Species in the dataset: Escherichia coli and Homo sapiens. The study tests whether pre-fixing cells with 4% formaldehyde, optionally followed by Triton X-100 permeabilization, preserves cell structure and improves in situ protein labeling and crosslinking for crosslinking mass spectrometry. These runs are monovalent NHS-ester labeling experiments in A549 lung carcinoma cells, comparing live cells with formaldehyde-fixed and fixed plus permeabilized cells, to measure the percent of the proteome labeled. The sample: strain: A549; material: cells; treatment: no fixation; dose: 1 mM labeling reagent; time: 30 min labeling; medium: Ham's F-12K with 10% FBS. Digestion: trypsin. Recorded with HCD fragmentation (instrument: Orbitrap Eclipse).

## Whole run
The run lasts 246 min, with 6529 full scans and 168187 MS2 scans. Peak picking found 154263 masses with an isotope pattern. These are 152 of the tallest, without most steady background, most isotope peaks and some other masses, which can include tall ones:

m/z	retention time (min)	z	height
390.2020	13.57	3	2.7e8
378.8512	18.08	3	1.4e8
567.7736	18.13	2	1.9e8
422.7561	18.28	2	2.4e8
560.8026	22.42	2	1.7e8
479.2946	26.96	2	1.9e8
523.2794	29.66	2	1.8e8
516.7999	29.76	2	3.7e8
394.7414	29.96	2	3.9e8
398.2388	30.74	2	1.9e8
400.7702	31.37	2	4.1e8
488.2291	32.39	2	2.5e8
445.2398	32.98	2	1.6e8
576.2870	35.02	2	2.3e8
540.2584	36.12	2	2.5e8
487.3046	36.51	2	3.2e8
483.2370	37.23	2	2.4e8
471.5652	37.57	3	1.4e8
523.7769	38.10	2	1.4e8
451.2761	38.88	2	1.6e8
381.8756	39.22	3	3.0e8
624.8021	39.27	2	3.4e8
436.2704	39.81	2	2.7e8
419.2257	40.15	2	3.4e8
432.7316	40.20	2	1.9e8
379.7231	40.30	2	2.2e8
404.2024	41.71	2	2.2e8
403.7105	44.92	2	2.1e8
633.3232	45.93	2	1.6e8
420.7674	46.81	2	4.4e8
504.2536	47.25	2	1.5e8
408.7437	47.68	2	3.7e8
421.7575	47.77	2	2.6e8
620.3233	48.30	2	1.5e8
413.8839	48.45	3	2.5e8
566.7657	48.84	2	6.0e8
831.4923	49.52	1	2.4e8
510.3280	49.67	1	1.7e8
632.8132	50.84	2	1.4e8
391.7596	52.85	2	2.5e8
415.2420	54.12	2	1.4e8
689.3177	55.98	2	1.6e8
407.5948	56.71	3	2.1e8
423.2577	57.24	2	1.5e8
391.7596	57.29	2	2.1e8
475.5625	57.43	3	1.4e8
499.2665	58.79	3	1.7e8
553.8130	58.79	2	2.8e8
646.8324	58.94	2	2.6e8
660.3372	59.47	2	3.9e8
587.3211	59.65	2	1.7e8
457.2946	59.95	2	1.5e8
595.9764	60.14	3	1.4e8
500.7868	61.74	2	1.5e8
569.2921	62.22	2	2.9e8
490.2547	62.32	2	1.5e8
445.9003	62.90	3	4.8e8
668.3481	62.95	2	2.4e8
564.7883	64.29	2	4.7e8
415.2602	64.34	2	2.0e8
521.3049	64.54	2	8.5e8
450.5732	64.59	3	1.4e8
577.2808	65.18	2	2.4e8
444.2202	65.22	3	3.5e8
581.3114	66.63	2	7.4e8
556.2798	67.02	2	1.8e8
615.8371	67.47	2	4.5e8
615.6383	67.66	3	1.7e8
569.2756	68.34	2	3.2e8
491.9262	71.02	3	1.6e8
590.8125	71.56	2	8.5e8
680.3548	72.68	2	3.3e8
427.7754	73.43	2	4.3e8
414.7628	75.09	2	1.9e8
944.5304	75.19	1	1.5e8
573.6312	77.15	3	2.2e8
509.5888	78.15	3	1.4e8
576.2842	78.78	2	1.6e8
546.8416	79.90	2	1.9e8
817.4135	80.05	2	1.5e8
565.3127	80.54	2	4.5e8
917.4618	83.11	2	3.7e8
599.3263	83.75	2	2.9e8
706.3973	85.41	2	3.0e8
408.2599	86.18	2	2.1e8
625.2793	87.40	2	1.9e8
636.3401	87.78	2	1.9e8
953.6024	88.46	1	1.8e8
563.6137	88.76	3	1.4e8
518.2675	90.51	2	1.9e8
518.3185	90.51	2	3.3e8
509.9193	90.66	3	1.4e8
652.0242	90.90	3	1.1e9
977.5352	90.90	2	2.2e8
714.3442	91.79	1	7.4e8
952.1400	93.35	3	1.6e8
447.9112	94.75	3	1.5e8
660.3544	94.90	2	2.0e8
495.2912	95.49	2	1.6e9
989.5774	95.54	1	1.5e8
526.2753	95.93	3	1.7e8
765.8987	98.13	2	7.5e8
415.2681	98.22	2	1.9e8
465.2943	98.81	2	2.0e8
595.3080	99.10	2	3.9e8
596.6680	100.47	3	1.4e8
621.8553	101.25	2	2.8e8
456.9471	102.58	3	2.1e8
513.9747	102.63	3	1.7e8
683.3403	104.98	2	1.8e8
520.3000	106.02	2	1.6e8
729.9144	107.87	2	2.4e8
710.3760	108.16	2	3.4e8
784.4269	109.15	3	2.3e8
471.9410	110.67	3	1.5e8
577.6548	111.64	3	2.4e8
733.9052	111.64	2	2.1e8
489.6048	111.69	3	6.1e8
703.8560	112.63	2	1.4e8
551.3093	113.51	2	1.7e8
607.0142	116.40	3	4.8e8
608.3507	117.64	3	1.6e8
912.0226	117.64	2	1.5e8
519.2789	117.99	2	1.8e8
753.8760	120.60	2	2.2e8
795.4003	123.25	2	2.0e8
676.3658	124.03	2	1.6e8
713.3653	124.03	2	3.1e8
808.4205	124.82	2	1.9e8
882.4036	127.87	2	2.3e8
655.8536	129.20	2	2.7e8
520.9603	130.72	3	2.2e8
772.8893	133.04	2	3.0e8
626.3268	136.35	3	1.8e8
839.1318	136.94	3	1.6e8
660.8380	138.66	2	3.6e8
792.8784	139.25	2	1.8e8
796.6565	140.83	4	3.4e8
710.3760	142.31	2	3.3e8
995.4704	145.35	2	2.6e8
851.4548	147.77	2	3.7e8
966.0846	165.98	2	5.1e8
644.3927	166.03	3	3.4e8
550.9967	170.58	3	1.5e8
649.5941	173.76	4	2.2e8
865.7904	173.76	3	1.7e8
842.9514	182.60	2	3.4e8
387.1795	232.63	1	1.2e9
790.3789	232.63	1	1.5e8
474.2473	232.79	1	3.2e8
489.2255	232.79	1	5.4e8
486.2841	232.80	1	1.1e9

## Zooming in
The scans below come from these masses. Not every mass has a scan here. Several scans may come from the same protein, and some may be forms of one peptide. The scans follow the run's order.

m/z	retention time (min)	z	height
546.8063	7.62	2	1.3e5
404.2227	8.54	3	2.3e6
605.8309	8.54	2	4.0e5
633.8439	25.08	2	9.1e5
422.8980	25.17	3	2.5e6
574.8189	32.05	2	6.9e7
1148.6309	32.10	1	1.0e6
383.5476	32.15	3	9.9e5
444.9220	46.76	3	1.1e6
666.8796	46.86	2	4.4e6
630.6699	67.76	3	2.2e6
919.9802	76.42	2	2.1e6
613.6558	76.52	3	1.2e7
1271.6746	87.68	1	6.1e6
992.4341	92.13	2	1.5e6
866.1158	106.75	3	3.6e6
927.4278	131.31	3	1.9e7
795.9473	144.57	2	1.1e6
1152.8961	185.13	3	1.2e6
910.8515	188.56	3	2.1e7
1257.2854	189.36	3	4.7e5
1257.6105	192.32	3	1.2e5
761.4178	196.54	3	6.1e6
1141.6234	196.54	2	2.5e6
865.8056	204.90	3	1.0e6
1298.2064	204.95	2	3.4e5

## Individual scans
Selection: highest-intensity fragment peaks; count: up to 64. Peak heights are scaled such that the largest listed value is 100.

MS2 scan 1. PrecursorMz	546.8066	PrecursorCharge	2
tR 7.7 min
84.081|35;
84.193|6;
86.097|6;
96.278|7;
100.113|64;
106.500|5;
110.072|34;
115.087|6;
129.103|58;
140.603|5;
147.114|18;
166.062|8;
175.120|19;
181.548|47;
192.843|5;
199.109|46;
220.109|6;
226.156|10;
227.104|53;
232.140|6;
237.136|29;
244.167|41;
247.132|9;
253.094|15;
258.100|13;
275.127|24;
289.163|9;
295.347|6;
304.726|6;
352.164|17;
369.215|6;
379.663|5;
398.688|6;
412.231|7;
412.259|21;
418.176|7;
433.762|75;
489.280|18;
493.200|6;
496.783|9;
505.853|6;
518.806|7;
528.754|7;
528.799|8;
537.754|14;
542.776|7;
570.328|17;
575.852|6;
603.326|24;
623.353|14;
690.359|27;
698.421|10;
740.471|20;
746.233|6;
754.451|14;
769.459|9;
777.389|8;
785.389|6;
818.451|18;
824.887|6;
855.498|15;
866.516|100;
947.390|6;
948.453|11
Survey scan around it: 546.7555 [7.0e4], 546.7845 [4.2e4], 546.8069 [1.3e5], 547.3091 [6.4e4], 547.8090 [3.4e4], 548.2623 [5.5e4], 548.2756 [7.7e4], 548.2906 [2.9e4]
Likeliest peptide: PEPAKSAPAPK
Conf.: confident
Protein: Histone H2B type 1-J (H2BC11, P06899) (or a close relative)
Interpreted peaks: {"866.516": "y9", "433.762": "y9++", "129.103": "y1-H2O", "227.104": "b2", "199.109": "a2", "244.167": "y2", "84.081": "imm(K-NH3)", "412.259": "y4", "147.114": "y1", "489.280": "y10-H2O++", "570.328": "y6", "698.421": "y7", "226.156": "y2-H2O", "769.459": "y8"}

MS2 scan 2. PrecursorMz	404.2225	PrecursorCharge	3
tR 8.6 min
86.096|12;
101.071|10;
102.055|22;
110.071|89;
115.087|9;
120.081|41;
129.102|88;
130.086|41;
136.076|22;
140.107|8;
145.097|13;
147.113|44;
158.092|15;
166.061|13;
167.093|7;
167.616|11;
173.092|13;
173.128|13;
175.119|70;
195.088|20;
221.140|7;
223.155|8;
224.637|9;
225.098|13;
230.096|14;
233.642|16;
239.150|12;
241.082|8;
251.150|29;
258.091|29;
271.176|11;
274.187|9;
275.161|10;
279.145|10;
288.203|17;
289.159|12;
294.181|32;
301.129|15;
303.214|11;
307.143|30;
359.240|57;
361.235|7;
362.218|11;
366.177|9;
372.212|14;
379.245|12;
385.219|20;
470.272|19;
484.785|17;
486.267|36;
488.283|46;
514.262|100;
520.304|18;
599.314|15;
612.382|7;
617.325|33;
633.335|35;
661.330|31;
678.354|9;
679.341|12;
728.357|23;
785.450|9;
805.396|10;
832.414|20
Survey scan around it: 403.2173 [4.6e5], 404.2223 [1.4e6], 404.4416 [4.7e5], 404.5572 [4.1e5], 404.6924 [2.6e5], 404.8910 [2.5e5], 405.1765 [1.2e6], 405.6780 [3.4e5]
Likeliest peptide: KIHSQEEALR
Conf.: confident
Protein: Pyridoxal kinase (PDXK, O00764)
Interpreted peaks: {"110.071": "imm(H)", "175.119": "y1", "359.240": "y3", "488.283": "y4", "617.325": "y5", "728.357": "y6-NH3", "102.055": "imm(E)", "832.414": "y7", "470.272": "y4-H2O", "288.203": "y2", "233.642": "b4++", "158.092": "y1-NH3", "599.314": "y5-H2O", "289.159": "b5-NH3++", "379.245": "b3", "86.096": "imm(L/I)", "362.218": "b3-NH3", "271.176": "y2-NH3", "101.071": "imm(Q)", "224.637": "b4-H2O++", "361.235": "b3-H2O"}

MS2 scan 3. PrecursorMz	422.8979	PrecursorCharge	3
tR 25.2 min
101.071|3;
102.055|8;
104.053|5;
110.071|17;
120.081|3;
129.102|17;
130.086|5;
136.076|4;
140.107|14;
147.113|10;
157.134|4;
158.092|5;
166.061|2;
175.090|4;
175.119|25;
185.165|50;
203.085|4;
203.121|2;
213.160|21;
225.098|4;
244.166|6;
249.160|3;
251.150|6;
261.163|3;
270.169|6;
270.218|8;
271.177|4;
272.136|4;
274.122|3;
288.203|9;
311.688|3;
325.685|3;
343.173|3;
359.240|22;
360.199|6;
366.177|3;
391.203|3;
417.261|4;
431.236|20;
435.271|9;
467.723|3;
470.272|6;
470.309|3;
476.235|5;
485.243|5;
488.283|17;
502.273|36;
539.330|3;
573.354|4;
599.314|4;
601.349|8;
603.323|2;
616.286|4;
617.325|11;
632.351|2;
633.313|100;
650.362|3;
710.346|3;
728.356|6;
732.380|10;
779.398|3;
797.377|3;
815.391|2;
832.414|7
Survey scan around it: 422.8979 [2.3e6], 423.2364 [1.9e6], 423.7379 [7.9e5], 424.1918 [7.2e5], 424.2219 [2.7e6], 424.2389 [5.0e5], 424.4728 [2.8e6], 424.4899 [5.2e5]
Compared with scan 2, the neutral mass is about 56.03 Da heavier. Recurring here: scan 2's y1, y2, y3, y4, y5 and y7. Shifted by that mass: scan 2's b3 to 435.271.
Likeliest peptide: K(+56.03)IHSQEEALR
Conf.: probable
Protein: Pyridoxal kinase (PDXK, O00764)
Interpreted peaks: {"175.119": "y1", "359.240": "y3", "488.283": "y4", "110.071": "imm(H)", "617.325": "y5", "435.271": "b3", "288.203": "y2", "102.055": "imm(E)", "270.218": "a2", "832.414": "y7", "728.356": "y6-NH3", "470.272": "y4-H2O", "485.243": "y8++", "158.092": "y1-NH3", "476.235": "y8-H2O++", "599.314": "y5-H2O", "417.261": "b3-H2O", "271.177": "y2-NH3", "157.134": "a1", "650.362": "b5", "101.071": "imm(Q)", "325.685": "b5++", "779.398": "b6", "815.391": "y7-NH3", "632.351": "b5-H2O"}

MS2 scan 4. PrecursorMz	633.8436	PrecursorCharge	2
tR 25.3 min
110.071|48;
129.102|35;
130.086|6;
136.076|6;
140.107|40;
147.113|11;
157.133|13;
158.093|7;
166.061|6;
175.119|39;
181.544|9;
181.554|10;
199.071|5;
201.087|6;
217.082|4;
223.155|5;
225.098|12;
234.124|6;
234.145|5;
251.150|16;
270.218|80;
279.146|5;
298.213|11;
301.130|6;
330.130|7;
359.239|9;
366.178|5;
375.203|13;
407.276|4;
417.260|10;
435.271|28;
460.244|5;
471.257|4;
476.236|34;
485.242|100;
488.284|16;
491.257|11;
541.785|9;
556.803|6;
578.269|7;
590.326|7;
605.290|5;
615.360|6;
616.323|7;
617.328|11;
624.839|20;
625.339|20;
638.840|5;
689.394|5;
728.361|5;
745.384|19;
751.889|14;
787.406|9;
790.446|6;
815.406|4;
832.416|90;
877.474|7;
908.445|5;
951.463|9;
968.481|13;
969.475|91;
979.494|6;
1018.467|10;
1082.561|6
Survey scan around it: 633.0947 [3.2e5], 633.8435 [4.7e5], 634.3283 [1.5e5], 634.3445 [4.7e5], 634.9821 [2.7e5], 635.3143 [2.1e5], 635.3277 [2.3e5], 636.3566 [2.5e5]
The same neutral mass as scan 3, in a different charge state and at about the same time. The peaks in common include that scan's b3, y1, y3, y4, y5, y7 and y8++.
Likeliest peptide: K(+56.03)IHSQEEALR
Conf.: probable
Protein: Pyridoxal kinase (PDXK, O00764)
Interpreted peaks: {"485.242": "y8++", "969.475": "y8", "832.416": "y7", "270.218": "a2", "110.071": "imm(H)", "175.119": "y1", "476.236": "y8-H2O++", "435.271": "b3", "625.339": "precursor-H2O++ M+1", "624.839": "precursor-H2O++", "745.384": "y6", "251.150": "int(IH)", "488.284": "y4", "157.133": "a1", "225.098": "int(HS)", "617.328": "y5", "298.213": "b2", "417.260": "b3-H2O", "359.239": "y3", "541.785": "y9++", "951.463": "y8-H2O", "330.130": "int(EEA)", "158.093": "y1-NH3", "1082.561": "y9", "201.087": "int(EA)", "979.494": "b8", "908.445": "b7", "728.361": "y6-NH3", "223.155": "int(IH-CO)", "407.276": "a3", "471.257": "y4-NH3"}

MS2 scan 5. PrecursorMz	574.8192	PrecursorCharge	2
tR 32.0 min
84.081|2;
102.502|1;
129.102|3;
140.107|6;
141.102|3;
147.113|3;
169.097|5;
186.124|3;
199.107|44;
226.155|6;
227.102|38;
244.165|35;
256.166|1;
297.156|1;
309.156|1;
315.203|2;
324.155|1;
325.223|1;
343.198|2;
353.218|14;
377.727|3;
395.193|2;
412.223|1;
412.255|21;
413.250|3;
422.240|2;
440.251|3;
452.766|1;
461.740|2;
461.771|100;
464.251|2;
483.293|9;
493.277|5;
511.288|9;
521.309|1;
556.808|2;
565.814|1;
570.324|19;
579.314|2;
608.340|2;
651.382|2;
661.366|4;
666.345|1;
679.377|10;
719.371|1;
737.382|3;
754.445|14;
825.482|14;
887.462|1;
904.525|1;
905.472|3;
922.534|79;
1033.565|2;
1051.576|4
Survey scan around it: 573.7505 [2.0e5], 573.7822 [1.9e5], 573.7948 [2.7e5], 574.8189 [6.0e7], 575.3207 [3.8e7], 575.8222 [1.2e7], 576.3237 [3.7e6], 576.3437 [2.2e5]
Against scan 1, the neutral mass is about 56.03 Da heavier. The peaks in common include scan 1's b2, y1, y2, y4 and y6. Moved by the same mass, divided by the ion's charge: scan 1's y7 to 754.445, y8 to 825.482, y9 to 922.534, y9++ to 461.771.
Likeliest peptide: PEPAK(+56.03)SAPAPK
Conf.: probable
Protein: Histone H2B type 1-J (H2BC11, P06899) (or a close relative)
Interpreted peaks: {"461.771": "y9++", "922.534": "y9", "199.107": "a2", "227.102": "b2", "244.165": "y2", "412.255": "y4", "570.324": "y6", "353.218": "int(PAK(+56.03))", "754.445": "y7", "825.482": "y8", "511.288": "int(PAK(+56.03)SA)", "483.293": "y5", "226.155": "y2-H2O", "169.097": "int(PA)", "1051.576": "y10", "141.102": "int(PA-CO)", "440.251": "int(PAK(+56.03)S)", "737.382": "b7", "129.102": "y1-H2O", "147.113": "y1", "377.727": "y7++", "905.472": "b9", "579.314": "b5", "315.203": "y3", "84.081": "imm(K-NH3)", "608.340": "int(PAK(+56.03)SAP)", "395.193": "b4", "343.198": "int(AK(+56.03)S)", "1033.565": "y10-H2O", "256.166": "int(AK(+56.03))", "324.155": "b3", "719.371": "b7-H2O", "904.525": "y9-H2O", "887.462": "b9-H2O", "565.814": "precursor-H2O++", "666.345": "b6", "452.766": "y9-H2O++"}

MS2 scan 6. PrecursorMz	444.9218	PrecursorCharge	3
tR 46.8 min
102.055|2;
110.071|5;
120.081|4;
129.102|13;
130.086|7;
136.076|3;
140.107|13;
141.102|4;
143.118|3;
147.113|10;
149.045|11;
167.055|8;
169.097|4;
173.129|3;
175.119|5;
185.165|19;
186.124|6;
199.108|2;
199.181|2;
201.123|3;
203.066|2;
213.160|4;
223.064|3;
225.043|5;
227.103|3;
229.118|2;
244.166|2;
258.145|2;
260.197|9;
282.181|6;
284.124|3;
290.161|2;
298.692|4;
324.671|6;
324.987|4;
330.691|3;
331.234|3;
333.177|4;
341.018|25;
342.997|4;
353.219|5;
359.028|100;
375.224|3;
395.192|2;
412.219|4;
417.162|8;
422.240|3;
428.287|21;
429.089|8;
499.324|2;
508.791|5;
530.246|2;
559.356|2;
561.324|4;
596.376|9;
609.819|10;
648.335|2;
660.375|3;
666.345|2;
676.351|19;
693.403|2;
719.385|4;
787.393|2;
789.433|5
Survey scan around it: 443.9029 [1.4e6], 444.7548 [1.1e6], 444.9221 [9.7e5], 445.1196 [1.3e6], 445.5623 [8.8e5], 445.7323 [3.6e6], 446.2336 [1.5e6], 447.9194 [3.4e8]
Relative to scan 5, the neutral mass is about 184.12 Da heavier. Shared peaks include that scan's b2, b4, b6 and y1. Shifted by that mass: scan 5's y2 to 428.287 (y3 here), y3 to 499.324 (y4 here), y4 to 596.376 (y5 here).
Likeliest peptide: PEPAK(+56.03)SAPAPK(+56.03)K
Conf.: probable
Protein: Histone H2B type 1-J (H2BC11, P06899) (or a close relative)
Interpreted peaks: {"428.287": "y3", "129.102": "y1-H2O", "147.113": "y1", "596.376": "y5", "130.086": "y1-NH3", "324.671": "b6-H2O++", "298.692": "y5++", "227.103": "b2", "331.234": "y2", "499.324": "y4", "648.335": "b6-H2O", "290.161": "b5++", "395.192": "b4", "199.108": "a2", "666.345": "b6", "102.055": "imm(E)"}

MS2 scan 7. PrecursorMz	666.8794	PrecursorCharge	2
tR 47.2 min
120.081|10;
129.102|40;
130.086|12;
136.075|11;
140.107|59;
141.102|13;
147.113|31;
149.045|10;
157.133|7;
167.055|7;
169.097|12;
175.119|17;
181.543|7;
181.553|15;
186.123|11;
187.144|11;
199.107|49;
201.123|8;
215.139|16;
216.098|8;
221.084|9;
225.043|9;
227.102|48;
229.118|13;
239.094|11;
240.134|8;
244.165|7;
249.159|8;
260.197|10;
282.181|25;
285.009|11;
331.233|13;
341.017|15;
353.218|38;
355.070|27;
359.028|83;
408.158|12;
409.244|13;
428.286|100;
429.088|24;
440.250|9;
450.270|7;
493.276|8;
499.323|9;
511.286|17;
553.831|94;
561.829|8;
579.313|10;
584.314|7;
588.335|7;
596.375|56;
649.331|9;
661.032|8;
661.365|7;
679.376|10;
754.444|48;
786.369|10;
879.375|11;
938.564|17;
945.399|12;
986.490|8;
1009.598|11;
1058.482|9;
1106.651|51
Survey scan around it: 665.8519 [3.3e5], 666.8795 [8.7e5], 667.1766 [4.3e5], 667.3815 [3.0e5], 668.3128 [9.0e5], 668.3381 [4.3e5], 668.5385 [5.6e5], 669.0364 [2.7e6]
The same neutral mass as scan 6, at another charge and at about the same time. Shared peaks include scan 6's b2, y1, y2, y3, y4 and y5.
Likeliest peptide: PEPAK(+56.03)SAPAPK(+56.03)K
Conf.: probable
Protein: Histone H2B type 1-J (H2BC11, P06899) (or a close relative)
Interpreted peaks: {"428.286": "y3", "553.831": "y10++", "596.375": "y5", "1106.651": "y10", "199.107": "a2", "227.102": "b2", "754.444": "y7", "129.102": "y1-H2O", "353.218": "int(PAK(+56.03))", "147.113": "y1", "282.181": "int(PK(+56.03))", "511.286": "int(PAK(+56.03)SA)", "938.564": "y8", "141.102": "int(PA-CO)", "331.233": "y2", "130.086": "y1-NH3", "169.097": "int(PA)", "1009.598": "y9", "579.313": "b5", "499.323": "y4", "440.250": "int(PAK(+56.03)S)", "240.134": "int(APA)", "450.270": "int(PAPK(+56.03))"}

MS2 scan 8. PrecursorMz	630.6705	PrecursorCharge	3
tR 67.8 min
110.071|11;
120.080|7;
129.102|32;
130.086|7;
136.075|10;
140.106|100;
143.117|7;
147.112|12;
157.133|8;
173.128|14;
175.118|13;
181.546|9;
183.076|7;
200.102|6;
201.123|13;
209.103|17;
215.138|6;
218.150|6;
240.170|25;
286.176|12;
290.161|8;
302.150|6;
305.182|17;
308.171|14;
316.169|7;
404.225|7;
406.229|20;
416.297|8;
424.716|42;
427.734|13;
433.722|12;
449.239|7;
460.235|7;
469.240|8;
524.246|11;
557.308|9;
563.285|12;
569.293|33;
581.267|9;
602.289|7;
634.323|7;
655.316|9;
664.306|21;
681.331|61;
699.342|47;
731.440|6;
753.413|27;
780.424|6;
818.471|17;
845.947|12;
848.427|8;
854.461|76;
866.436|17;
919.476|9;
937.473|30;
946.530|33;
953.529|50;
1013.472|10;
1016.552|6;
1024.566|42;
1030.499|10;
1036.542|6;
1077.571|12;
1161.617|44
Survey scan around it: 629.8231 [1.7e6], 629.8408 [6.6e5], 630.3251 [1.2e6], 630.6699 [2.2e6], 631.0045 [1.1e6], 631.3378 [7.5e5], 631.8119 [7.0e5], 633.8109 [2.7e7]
Likeliest peptide: HAVSEGTK(+56.03)AVTK(+56.03)YTSAK
Conf.: probable
Protein: Histone H2B type 1-J (H2BC11, P06899) (or a close relative)
Interpreted peaks: {"854.461": "y7", "953.529": "y8", "1024.566": "y9", "424.716": "b8-H2O++", "569.293": "y5", "129.102": "y1-H2O", "937.473": "b9", "753.413": "y6", "664.306": "b7-H2O", "406.229": "y4", "305.182": "y3", "209.103": "b2", "866.436": "b8", "308.171": "b3", "201.123": "y2-NH3", "427.734": "y7++", "433.722": "b8++", "147.112": "y1", "286.176": "int(TK(+56.03))", "110.071": "imm(H)", "524.246": "b5", "136.075": "imm(Y)", "581.267": "b6", "469.240": "b9++", "848.427": "b8-H2O", "290.161": "b3-H2O", "460.235": "b9-H2O++", "449.239": "int(TK(+56.03)Y)", "130.086": "y1-NH3", "218.150": "y2", "1036.542": "b10"}

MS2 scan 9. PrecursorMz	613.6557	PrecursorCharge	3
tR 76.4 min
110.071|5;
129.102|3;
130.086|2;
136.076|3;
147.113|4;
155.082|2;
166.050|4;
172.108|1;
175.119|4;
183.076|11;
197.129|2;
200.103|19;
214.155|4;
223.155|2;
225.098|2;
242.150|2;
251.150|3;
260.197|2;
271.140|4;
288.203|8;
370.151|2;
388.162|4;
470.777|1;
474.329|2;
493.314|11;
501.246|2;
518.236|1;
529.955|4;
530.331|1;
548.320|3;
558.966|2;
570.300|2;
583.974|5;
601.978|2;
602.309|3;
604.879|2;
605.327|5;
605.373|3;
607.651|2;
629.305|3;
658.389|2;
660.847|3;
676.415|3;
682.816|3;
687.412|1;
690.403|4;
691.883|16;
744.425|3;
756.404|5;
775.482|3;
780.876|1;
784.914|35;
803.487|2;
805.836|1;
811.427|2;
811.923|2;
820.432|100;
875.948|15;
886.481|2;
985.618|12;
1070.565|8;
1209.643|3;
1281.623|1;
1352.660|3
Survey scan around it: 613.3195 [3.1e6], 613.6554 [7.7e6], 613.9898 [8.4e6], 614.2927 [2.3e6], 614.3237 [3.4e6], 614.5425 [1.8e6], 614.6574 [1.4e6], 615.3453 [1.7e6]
Likeliest peptide: AQAGEGVRPSPMQLELR
Conf.: confident
Protein: Pyridoxal kinase (PDXK, O00764)
Interpreted peaks: {"820.432": "y15++", "784.914": "y14++", "200.103": "b2", "691.883": "y12++", "875.948": "y16-NH3++", "183.076": "b2-NH3", "288.203": "y2", "1070.565": "y9", "756.404": "y13++", "605.327": "y10-NH3++", "214.155": "int(QL-CO)", "271.140": "b3", "175.119": "y1", "1209.643": "y10-NH3", "811.923": "y15-NH3++", "242.150": "int(QL)", "658.389": "y5", "886.481": "y7", "811.427": "y15-H2O++", "607.651": "precursor-H2O+++", "172.108": "a2", "530.331": "y4"}
Probable co-eluting peptide: YSHLQPGDHLTDITLK (3+), giving y1 147.113, y2 260.197, b3 388.162, y4 474.329, b4 501.246, b5 629.305, y6 690.403, y7 803.487

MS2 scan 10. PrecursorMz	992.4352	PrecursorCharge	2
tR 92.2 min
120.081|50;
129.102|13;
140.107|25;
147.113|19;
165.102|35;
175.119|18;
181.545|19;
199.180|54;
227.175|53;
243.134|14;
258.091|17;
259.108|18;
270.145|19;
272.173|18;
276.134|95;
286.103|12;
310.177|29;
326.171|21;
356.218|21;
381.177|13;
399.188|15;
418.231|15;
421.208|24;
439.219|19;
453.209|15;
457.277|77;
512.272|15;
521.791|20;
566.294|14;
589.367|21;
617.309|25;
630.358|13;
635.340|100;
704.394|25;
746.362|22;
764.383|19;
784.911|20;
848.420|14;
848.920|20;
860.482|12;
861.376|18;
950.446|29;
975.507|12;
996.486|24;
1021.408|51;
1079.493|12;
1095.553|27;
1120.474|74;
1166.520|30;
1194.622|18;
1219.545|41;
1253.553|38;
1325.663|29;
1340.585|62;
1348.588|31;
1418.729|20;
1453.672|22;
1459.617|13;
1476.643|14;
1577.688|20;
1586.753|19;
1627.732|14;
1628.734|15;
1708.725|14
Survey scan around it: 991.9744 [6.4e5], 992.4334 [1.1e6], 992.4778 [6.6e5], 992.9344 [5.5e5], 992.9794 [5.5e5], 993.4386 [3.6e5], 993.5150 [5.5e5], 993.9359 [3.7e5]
Likeliest peptide: FQMTQEVVC(+57.02)DEC(+57.02)PNVK
Conf.: confident
Protein: DnaJ homolog subfamily B member 11 (DNAJB11, Q9UBS4)
Interpreted peaks: {"276.134": "b2", "457.277": "y4", "1120.474": "y9", "1021.408": "y8", "120.081": "imm(F)", "1219.545": "y10", "1348.588": "y11", "617.309": "y5", "1577.688": "y13", "147.113": "y1", "861.376": "y7", "259.108": "b2-NH3", "1476.643": "y12", "1708.725": "y14", "1459.617": "y12-NH3", "129.102": "y1-H2O"}
Probable co-eluting peptide: LLESSLSSSEGEEPVEYK (2+), giving b2 227.175, y2 310.177, b3 356.218, y3 439.219, y5 635.340, y6 764.383, y8 950.446, y9 1079.493, y10 1166.520, y11 1253.553, y12 1340.585, y13 1453.672, y15 1627.732

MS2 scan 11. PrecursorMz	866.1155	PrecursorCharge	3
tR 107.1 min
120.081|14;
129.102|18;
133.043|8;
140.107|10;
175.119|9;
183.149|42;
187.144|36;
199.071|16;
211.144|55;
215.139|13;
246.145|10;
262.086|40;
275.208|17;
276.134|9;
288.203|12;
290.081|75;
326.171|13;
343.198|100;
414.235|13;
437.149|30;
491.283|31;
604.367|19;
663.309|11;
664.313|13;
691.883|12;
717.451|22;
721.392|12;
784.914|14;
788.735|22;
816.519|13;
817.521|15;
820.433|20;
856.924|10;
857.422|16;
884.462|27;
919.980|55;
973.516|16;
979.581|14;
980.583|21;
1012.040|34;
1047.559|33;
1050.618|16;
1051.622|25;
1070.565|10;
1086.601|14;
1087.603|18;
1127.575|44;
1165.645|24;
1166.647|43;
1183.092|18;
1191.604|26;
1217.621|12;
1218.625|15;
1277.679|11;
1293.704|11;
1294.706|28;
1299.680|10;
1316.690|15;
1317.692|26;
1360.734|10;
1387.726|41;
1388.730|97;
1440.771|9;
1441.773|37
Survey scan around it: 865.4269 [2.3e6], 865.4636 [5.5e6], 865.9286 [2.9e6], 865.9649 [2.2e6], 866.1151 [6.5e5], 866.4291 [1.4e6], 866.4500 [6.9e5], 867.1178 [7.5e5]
Against scan 9, the neutral mass is about 757.38 Da heavier. Shared peaks include that scan's y1, y2, y9, y12++, y14++ and y15++.
Likeliest peptide: TIQC(+57.02)AK(+56.03)AQAGEGVRPSPMQLELR
Conf.: probable
Protein: Pyridoxal kinase (PDXK, O00764)
Interpreted peaks: {"343.198": "b3", "919.980": "y17++", "1127.575": "y20++", "187.144": "a2", "1012.040": "y18++", "1047.559": "y19++", "884.462": "y16++", "1191.604": "y21++", "820.433": "y15++", "1183.092": "y21-NH3++", "973.516": "y8", "784.914": "y14++", "326.171": "b3-NH3", "215.139": "b2", "288.203": "y2", "691.883": "y12++", "1070.565": "y9", "175.119": "y1", "133.043": "imm(C(cam))"}

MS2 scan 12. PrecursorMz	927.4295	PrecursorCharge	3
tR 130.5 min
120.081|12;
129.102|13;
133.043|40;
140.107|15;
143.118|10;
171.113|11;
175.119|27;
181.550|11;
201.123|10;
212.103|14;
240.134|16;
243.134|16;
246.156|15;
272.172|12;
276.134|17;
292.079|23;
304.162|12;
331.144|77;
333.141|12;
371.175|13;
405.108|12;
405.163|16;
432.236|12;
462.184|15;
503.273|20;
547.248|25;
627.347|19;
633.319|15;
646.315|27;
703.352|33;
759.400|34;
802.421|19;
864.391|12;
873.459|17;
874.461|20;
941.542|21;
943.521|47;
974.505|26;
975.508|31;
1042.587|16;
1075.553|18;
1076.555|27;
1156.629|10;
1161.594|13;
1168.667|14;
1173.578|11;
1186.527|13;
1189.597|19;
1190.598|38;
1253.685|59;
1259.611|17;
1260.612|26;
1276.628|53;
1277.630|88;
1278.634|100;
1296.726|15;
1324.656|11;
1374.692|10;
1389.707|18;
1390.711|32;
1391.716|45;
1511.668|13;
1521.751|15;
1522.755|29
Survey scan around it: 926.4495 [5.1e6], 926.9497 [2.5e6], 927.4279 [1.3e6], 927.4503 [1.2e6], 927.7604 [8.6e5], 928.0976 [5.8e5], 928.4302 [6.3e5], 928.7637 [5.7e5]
Relative to scan 10, this peptide measures about 796.41 Da heavier. The peaks in common include scan 10's b2. Moved by the same mass: scan 10's y1 to 943.521 (y7 here), y4 to 1253.685 (y10 here).
Likeliest peptide: FQMTQEVVC(+57.02)DEC(+57.02)PNVK(+56.03)LVNEER
Conf.: probable
Protein: DnaJ homolog subfamily B member 11 (DNAJB11, Q9UBS4)
Interpreted peaks: {"1253.685": "y10", "943.521": "y7", "133.043": "imm(C(cam))", "759.400": "y6", "646.315": "y5", "175.119": "y1", "547.248": "y4", "627.347": "y10++", "276.134": "b2", "1042.587": "y8", "120.081": "imm(F)", "864.391": "b7", "304.162": "y2", "405.108": "int(C(+57.02)DE)", "1156.629": "y9"}

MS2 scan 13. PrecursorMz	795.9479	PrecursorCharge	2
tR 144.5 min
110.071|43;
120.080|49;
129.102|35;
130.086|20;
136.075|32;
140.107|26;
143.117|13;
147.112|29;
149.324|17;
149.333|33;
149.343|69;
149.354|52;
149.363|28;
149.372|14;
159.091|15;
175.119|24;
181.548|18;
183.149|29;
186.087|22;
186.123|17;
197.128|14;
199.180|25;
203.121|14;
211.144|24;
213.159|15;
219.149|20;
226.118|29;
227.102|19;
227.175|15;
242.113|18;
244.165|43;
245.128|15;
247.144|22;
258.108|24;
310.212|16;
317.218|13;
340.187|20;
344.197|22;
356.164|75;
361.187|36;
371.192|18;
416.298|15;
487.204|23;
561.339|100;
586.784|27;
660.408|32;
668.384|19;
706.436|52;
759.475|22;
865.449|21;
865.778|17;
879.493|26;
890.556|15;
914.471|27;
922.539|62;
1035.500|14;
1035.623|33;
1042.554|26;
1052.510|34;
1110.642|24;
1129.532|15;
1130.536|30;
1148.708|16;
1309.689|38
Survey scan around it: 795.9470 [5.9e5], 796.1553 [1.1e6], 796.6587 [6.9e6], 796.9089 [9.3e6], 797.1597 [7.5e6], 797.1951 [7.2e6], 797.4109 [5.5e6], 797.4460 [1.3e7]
Likeliest peptide: GQQELLYVVPFVAK
Conf.: confident
Protein: CCR4-NOT transcription complex subunit 1 (CNOT1, A5YKK6)
Interpreted peaks: {"561.339": "y5", "922.539": "y8", "120.080": "imm(F)", "129.102": "y1-H2O", "1035.623": "y9", "660.408": "y6", "136.075": "imm(Y)", "147.112": "y1", "344.197": "int(VPF)", "186.087": "b2", "759.475": "y7", "130.086": "y1-NH3", "371.192": "int(QEL)", "1148.708": "y10", "317.218": "y3"}

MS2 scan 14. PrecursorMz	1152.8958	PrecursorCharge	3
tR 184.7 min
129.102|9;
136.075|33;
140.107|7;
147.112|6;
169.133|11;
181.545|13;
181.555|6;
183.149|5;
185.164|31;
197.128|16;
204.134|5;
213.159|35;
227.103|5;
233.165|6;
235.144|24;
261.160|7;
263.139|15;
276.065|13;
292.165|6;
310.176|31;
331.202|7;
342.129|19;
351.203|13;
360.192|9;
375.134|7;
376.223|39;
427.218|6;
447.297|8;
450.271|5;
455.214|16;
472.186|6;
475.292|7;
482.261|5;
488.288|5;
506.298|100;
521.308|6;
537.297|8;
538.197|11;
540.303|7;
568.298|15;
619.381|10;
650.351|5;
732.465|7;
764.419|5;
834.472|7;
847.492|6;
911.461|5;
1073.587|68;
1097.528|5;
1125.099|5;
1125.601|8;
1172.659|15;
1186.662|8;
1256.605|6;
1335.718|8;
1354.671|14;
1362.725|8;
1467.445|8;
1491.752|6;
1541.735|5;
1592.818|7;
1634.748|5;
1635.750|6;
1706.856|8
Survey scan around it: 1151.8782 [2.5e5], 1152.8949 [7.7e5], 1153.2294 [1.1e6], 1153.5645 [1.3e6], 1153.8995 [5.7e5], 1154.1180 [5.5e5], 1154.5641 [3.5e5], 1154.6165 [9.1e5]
Likeliest peptide: LVYVC(+57.02)DPVLGDKWDGEGSMYVPEDLLPVYK
Conf.: probable
Protein: Pyridoxal kinase (PDXK, O00764)
Interpreted peaks: {"506.298": "y4", "1073.587": "y9", "376.223": "b3", "213.159": "b2", "136.075": "imm(Y)", "185.164": "a2", "310.176": "y2", "235.144": "int(VY-CO)", "342.129": "int(PED)", "455.214": "int(PEDL)", "197.128": "int(PV)", "568.298": "int(PEDLL)", "263.139": "int(VY)", "1172.659": "y10", "276.065": "int(C(+57.02)D)", "169.133": "int(PV-CO)", "538.197": "int(YVC(+57.02)D)", "619.381": "y5", "129.102": "y1-H2O", "360.192": "int(YVP)", "537.297": "y9++", "1335.718": "y11", "447.297": "a4", "732.465": "y6", "375.134": "int(VC(+57.02)D)", "475.292": "b4", "847.492": "y7", "292.165": "y2-H2O", "472.186": "int(VC(+57.02)DP)", "147.112": "y1", "227.103": "int(PE)", "488.288": "y4-H2O", "482.261": "int(PVLGD)"}

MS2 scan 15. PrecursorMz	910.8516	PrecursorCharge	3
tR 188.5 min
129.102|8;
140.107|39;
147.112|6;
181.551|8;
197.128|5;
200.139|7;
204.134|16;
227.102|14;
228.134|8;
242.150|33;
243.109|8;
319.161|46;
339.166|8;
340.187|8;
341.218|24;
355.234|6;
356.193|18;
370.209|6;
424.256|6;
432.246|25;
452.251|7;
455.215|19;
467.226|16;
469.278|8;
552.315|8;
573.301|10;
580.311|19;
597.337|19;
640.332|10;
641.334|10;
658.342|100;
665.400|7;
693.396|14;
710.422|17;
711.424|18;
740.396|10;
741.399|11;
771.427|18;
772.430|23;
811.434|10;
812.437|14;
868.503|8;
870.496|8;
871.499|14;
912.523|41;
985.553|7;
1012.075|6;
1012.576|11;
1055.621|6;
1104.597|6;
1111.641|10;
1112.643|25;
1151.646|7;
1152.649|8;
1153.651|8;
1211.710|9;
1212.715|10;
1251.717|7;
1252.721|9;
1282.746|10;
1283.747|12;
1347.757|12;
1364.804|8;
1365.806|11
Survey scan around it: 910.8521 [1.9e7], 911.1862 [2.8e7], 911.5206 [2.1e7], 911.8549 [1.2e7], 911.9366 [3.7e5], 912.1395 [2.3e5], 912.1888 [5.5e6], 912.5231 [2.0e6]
Likeliest peptide: NIIVQFGVREVTAAQVARVLGMMAR via the M+1 peak
Conf.: unlikely
Protein: CCR4-NOT transcription complex subunit 1 (CNOT1, A5YKK6), if the peptide is right
Interpreted peaks: {"341.218": "b3", "772.430": "b7", "871.499": "b8", "741.399": "b14-NH3++", "1111.641": "b21++", "228.134": "b2", "552.315": "y10++", "1251.717": "y23++", "200.139": "a2"}

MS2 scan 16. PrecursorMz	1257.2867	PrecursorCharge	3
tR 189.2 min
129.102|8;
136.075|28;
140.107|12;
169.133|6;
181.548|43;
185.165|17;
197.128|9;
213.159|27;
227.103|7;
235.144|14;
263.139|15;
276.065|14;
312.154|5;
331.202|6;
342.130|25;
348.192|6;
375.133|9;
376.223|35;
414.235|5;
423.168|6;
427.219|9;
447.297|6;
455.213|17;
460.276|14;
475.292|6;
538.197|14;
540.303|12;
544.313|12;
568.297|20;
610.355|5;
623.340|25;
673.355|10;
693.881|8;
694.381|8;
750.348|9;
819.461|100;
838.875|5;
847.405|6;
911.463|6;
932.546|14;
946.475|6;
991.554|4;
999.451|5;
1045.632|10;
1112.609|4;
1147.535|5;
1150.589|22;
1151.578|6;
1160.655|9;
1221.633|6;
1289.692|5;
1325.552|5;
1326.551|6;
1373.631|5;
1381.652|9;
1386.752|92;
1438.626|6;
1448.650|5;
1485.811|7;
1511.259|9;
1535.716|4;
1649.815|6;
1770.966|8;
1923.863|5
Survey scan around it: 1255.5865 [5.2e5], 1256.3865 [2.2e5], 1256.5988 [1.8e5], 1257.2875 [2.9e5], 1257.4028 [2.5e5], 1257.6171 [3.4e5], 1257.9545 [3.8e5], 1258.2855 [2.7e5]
Likeliest peptide: LVYVC(+57.02)DPVLGDKWDGEGSMYVPEDLLPVYK(+56.03)EK
Conf.: possible
Protein: Pyridoxal kinase (PDXK, O00764), if the peptide is right
Interpreted peaks: {"819.461": "y6", "1386.752": "y11", "376.223": "b3", "136.075": "imm(Y)", "213.159": "b2", "623.340": "y4", "342.130": "int(PED)", "568.297": "int(PEDLL)", "455.213": "int(PEDL)", "185.165": "a2", "263.139": "int(VY)", "235.144": "int(VY-CO)", "276.065": "int(C(+57.02)D)", "460.276": "y3", "538.197": "int(YVC(+57.02)D)", "932.546": "y7", "544.313": "int(PVYK(+56.03))", "673.355": "int(PVYK(+56.03)E)", "1045.632": "y8", "375.133": "int(VC(+57.02)D)", "1160.655": "y9", "750.348": "b6", "197.128": "int(PV)", "694.381": "y11++ M+1", "693.881": "y11++", "129.102": "y1-H2O", "227.103": "int(PE)", "1485.811": "y12", "475.292": "b4", "946.475": "b8", "348.192": "int(YK(+56.03))", "447.297": "a4", "847.405": "b7", "423.168": "int(YVC(+57.02))", "169.133": "int(PV-CO)", "1289.692": "y10", "610.355": "int(PVLGDK)", "414.235": "int(LGDK)", "312.154": "int(DPV)"}

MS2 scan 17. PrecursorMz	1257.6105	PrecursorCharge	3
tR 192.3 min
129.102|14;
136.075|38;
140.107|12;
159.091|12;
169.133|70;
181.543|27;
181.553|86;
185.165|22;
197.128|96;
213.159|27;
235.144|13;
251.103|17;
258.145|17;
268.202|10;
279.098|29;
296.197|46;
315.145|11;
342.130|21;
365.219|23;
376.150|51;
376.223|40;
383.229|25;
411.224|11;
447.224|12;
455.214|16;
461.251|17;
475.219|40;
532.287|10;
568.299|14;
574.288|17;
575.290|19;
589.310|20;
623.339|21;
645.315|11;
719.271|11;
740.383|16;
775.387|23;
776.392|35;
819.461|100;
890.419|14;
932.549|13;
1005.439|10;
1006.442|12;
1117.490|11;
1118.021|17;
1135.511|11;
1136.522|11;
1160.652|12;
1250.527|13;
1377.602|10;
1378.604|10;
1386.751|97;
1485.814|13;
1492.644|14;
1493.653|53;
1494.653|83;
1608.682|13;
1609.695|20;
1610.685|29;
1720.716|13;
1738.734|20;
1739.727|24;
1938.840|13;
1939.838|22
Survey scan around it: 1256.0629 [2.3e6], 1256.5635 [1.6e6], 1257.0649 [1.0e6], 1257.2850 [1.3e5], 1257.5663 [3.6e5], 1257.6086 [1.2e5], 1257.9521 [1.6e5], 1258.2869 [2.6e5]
Likeliest peptide: LVYVC(+57.02)DPVLGDKWDGEGSMYVPEDLLPVYK(+56.03)EK via the M+1 peak
Conf.: possible
Protein: Pyridoxal kinase (PDXK, O00764), if the peptide is right
Interpreted peaks: {"819.461": "y6", "1386.751": "y11", "376.223": "b3", "136.075": "imm(Y)", "213.159": "b2", "185.165": "a2", "623.339": "y4", "342.130": "int(PED)", "258.145": "y2-H2O", "455.214": "int(PEDL)", "129.102": "y1-H2O", "568.299": "int(PEDLL)", "932.549": "y7", "1485.814": "y12", "159.091": "imm(W)", "1160.652": "y9"}

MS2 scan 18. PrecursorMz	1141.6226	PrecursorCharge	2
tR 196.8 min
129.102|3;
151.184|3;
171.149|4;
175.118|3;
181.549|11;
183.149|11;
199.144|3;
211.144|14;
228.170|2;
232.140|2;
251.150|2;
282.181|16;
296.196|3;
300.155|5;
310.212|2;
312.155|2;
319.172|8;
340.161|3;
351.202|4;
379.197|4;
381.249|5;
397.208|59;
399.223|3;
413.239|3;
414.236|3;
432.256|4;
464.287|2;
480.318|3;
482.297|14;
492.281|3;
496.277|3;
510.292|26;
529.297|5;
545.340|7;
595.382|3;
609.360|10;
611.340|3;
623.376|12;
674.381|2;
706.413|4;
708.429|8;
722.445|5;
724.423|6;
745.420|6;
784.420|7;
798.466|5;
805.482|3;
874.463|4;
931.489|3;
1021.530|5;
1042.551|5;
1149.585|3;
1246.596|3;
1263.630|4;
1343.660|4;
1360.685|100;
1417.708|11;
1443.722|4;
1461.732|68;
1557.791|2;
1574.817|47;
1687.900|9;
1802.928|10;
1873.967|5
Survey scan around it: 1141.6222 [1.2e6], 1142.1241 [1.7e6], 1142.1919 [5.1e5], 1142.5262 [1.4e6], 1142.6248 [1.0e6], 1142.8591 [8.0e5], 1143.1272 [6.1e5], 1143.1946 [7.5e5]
Likeliest peptide: VVPLADIITPNQFEAELLSGR
Conf.: confident
Protein: Pyridoxal kinase (PDXK, O00764)
Interpreted peaks: {"1360.685": "y12", "1461.732": "y13", "397.208": "int(PLAD)", "1574.817": "y14", "510.292": "int(PLADI)", "282.181": "int(PLA)", "211.144": "int(PL)", "623.376": "int(PLADII)", "183.149": "int(PL-CO)", "1802.928": "y16", "1687.900": "y15", "319.172": "y3", "708.429": "b7", "545.340": "y5", "745.420": "y7", "381.249": "int(VPLA)", "1042.551": "y19++", "1021.530": "y9", "300.155": "int(LAD)", "1873.967": "y17", "432.256": "y4", "171.149": "a2", "1343.660": "y12-NH3", "1443.722": "y13-H2O", "1263.630": "y11", "874.463": "y8", "199.144": "b2", "1246.596": "y11-NH3", "296.196": "b3", "413.239": "int(LADI)", "1149.585": "y10", "175.118": "y1", "480.318": "b5", "340.161": "int(PNQ)", "310.212": "int(VPL)", "232.140": "y2", "1557.791": "y14-NH3", "674.381": "y6"}

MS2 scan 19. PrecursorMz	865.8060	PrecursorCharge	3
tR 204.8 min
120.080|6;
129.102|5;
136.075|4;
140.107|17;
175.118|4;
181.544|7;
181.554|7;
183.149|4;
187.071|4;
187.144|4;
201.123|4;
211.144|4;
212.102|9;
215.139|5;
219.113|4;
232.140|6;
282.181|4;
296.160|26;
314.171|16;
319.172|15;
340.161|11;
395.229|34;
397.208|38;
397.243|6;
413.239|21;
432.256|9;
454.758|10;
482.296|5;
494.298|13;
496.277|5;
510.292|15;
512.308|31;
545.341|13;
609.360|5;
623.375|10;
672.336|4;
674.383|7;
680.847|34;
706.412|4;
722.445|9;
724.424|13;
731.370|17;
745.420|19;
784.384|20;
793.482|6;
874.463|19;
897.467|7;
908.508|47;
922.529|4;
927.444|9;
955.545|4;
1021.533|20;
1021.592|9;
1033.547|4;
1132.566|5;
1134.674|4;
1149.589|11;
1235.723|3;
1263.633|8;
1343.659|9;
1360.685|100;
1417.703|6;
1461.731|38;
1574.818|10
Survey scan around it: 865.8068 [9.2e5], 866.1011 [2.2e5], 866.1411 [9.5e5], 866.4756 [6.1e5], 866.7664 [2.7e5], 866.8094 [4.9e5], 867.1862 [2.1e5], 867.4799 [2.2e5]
Compared with scan 18, the neutral mass is about 313.17 Da heavier. Shared peaks include that scan's y7, y8, y9, y10, y11, y12, y13 and y14. Moved by the same mass: scan 18's b2 to 512.308 (b4 here), b3 to 609.360 (b5 here), b5 to 793.482 (b7 here), b7 to 1021.592 (b9 here).
Likeliest peptide: EK(+56.03)VVPLADIITPNQFEAELLSGR
Conf.: probable
Protein: Pyridoxal kinase (PDXK, O00764)
Interpreted peaks: {"1360.685": "y12", "908.508": "b8", "1461.731": "y13", "397.208": "int(PLAD)", "395.229": "b3-H2O", "680.847": "y12++", "512.308": "b4", "296.160": "b2-H2O", "413.239": "b3", "1021.533": "y9", "745.420": "y7", "874.463": "y8", "731.370": "y13++", "314.171": "b2", "510.292": "int(PLADI)", "319.172": "y3", "545.341": "y5", "494.298": "b4-H2O", "1149.589": "y10", "340.161": "int(PNQ)", "1574.818": "y14", "454.758": "b8++", "623.375": "int(PLADII)", "722.445": "b6", "432.256": "y4", "1021.592": "b9", "1343.659": "y12-NH3", "212.102": "int(PN)", "1263.633": "y11", "674.383": "y6", "120.080": "imm(F)", "793.482": "b7", "397.243": "b7++", "232.140": "y2", "609.360": "b5", "215.139": "int(IT)", "1132.566": "y10-NH3", "211.144": "int(PL)", "1033.547": "y19-H2O++", "672.336": "y12-NH3++", "187.144": "int(IT-CO)", "183.149": "int(PL-CO)", "282.181": "int(PLA)", "175.118": "y1", "201.123": "int(LS)", "187.071": "int(AD)", "1134.674": "b10", "1235.723": "b11"}

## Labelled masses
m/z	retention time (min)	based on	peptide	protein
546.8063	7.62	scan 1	PEPAKSAPAPK	H2BC11 (or a close relative)
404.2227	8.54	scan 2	KIHSQEEALR	PDXK
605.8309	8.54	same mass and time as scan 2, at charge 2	KIHSQEEALR	PDXK
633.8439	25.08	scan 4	K(+56.03)IHSQEEALR	PDXK
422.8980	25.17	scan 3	K(+56.03)IHSQEEALR	PDXK
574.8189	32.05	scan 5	PEPAK(+56.03)SAPAPK	H2BC11 (or a close relative)
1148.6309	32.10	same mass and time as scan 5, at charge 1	PEPAK(+56.03)SAPAPK	H2BC11 (or a close relative)
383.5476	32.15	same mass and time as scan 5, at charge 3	PEPAK(+56.03)SAPAPK	H2BC11 (or a close relative)
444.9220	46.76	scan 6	PEPAK(+56.03)SAPAPK(+56.03)K	H2BC11 (or a close relative)
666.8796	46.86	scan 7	PEPAK(+56.03)SAPAPK(+56.03)K	H2BC11 (or a close relative)
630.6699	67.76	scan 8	HAVSEGTK(+56.03)AVTK(+56.03)YTSAK	H2BC11 (or a close relative)
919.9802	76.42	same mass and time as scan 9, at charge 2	AQAGEGVRPSPMQLELR	PDXK
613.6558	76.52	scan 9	AQAGEGVRPSPMQLELR	PDXK
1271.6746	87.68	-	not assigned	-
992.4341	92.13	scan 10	FQMTQEVVC(+57.02)DEC(+57.02)PNVK	DNAJB11
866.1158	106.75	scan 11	TIQC(+57.02)AK(+56.03)AQAGEGVRPSPMQLELR	PDXK
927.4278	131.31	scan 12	FQMTQEVVC(+57.02)DEC(+57.02)PNVK(+56.03)LVNEER	DNAJB11
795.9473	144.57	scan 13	GQQELLYVVPFVAK	CNOT1
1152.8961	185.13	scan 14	LVYVC(+57.02)DPVLGDKWDGEGSMYVPEDLLPVYK	PDXK
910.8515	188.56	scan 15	NIIVQFGVREVTAAQVARVLGMMAR via the M+1 peak (only a guess)	CNOT1, if the peptide is right
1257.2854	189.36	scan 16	LVYVC(+57.02)DPVLGDKWDGEGSMYVPEDLLPVYK(+56.03)EK (only a guess)	PDXK, if the peptide is right
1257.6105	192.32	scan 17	LVYVC(+57.02)DPVLGDKWDGEGSMYVPEDLLPVYK(+56.03)EK via the M+1 peak (only a guess)	PDXK, if the peptide is right
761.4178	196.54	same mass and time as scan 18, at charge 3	VVPLADIITPNQFEAELLSGR	PDXK
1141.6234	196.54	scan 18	VVPLADIITPNQFEAELLSGR	PDXK
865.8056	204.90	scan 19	EK(+56.03)VVPLADIITPNQFEAELLSGR	PDXK
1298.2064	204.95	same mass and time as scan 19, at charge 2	EK(+56.03)VVPLADIITPNQFEAELLSGR	PDXK

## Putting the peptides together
- Scans 1, 5, 6, 7 and 8: 3 peptides of Histone H2B type 1-J (H2BC11, P06899). These scans cover residues 2-13 and 110-126 of its 126 residues. Each could also come from a close relative.
- Scans 2, 3, 4, 9, 11, 14, 18 and 19: 6 peptides of Pyridoxal kinase (PDXK, O00764). These scans cover residues 108-170 and 270-292 of its 312 residues. Scans 16 and 17 may belong here too.
- Scans 10 and 12: 2 peptides of DnaJ homolog subfamily B member 11 (DNAJB11, Q9UBS4). These scans cover residues 185-206 of its 358 residues.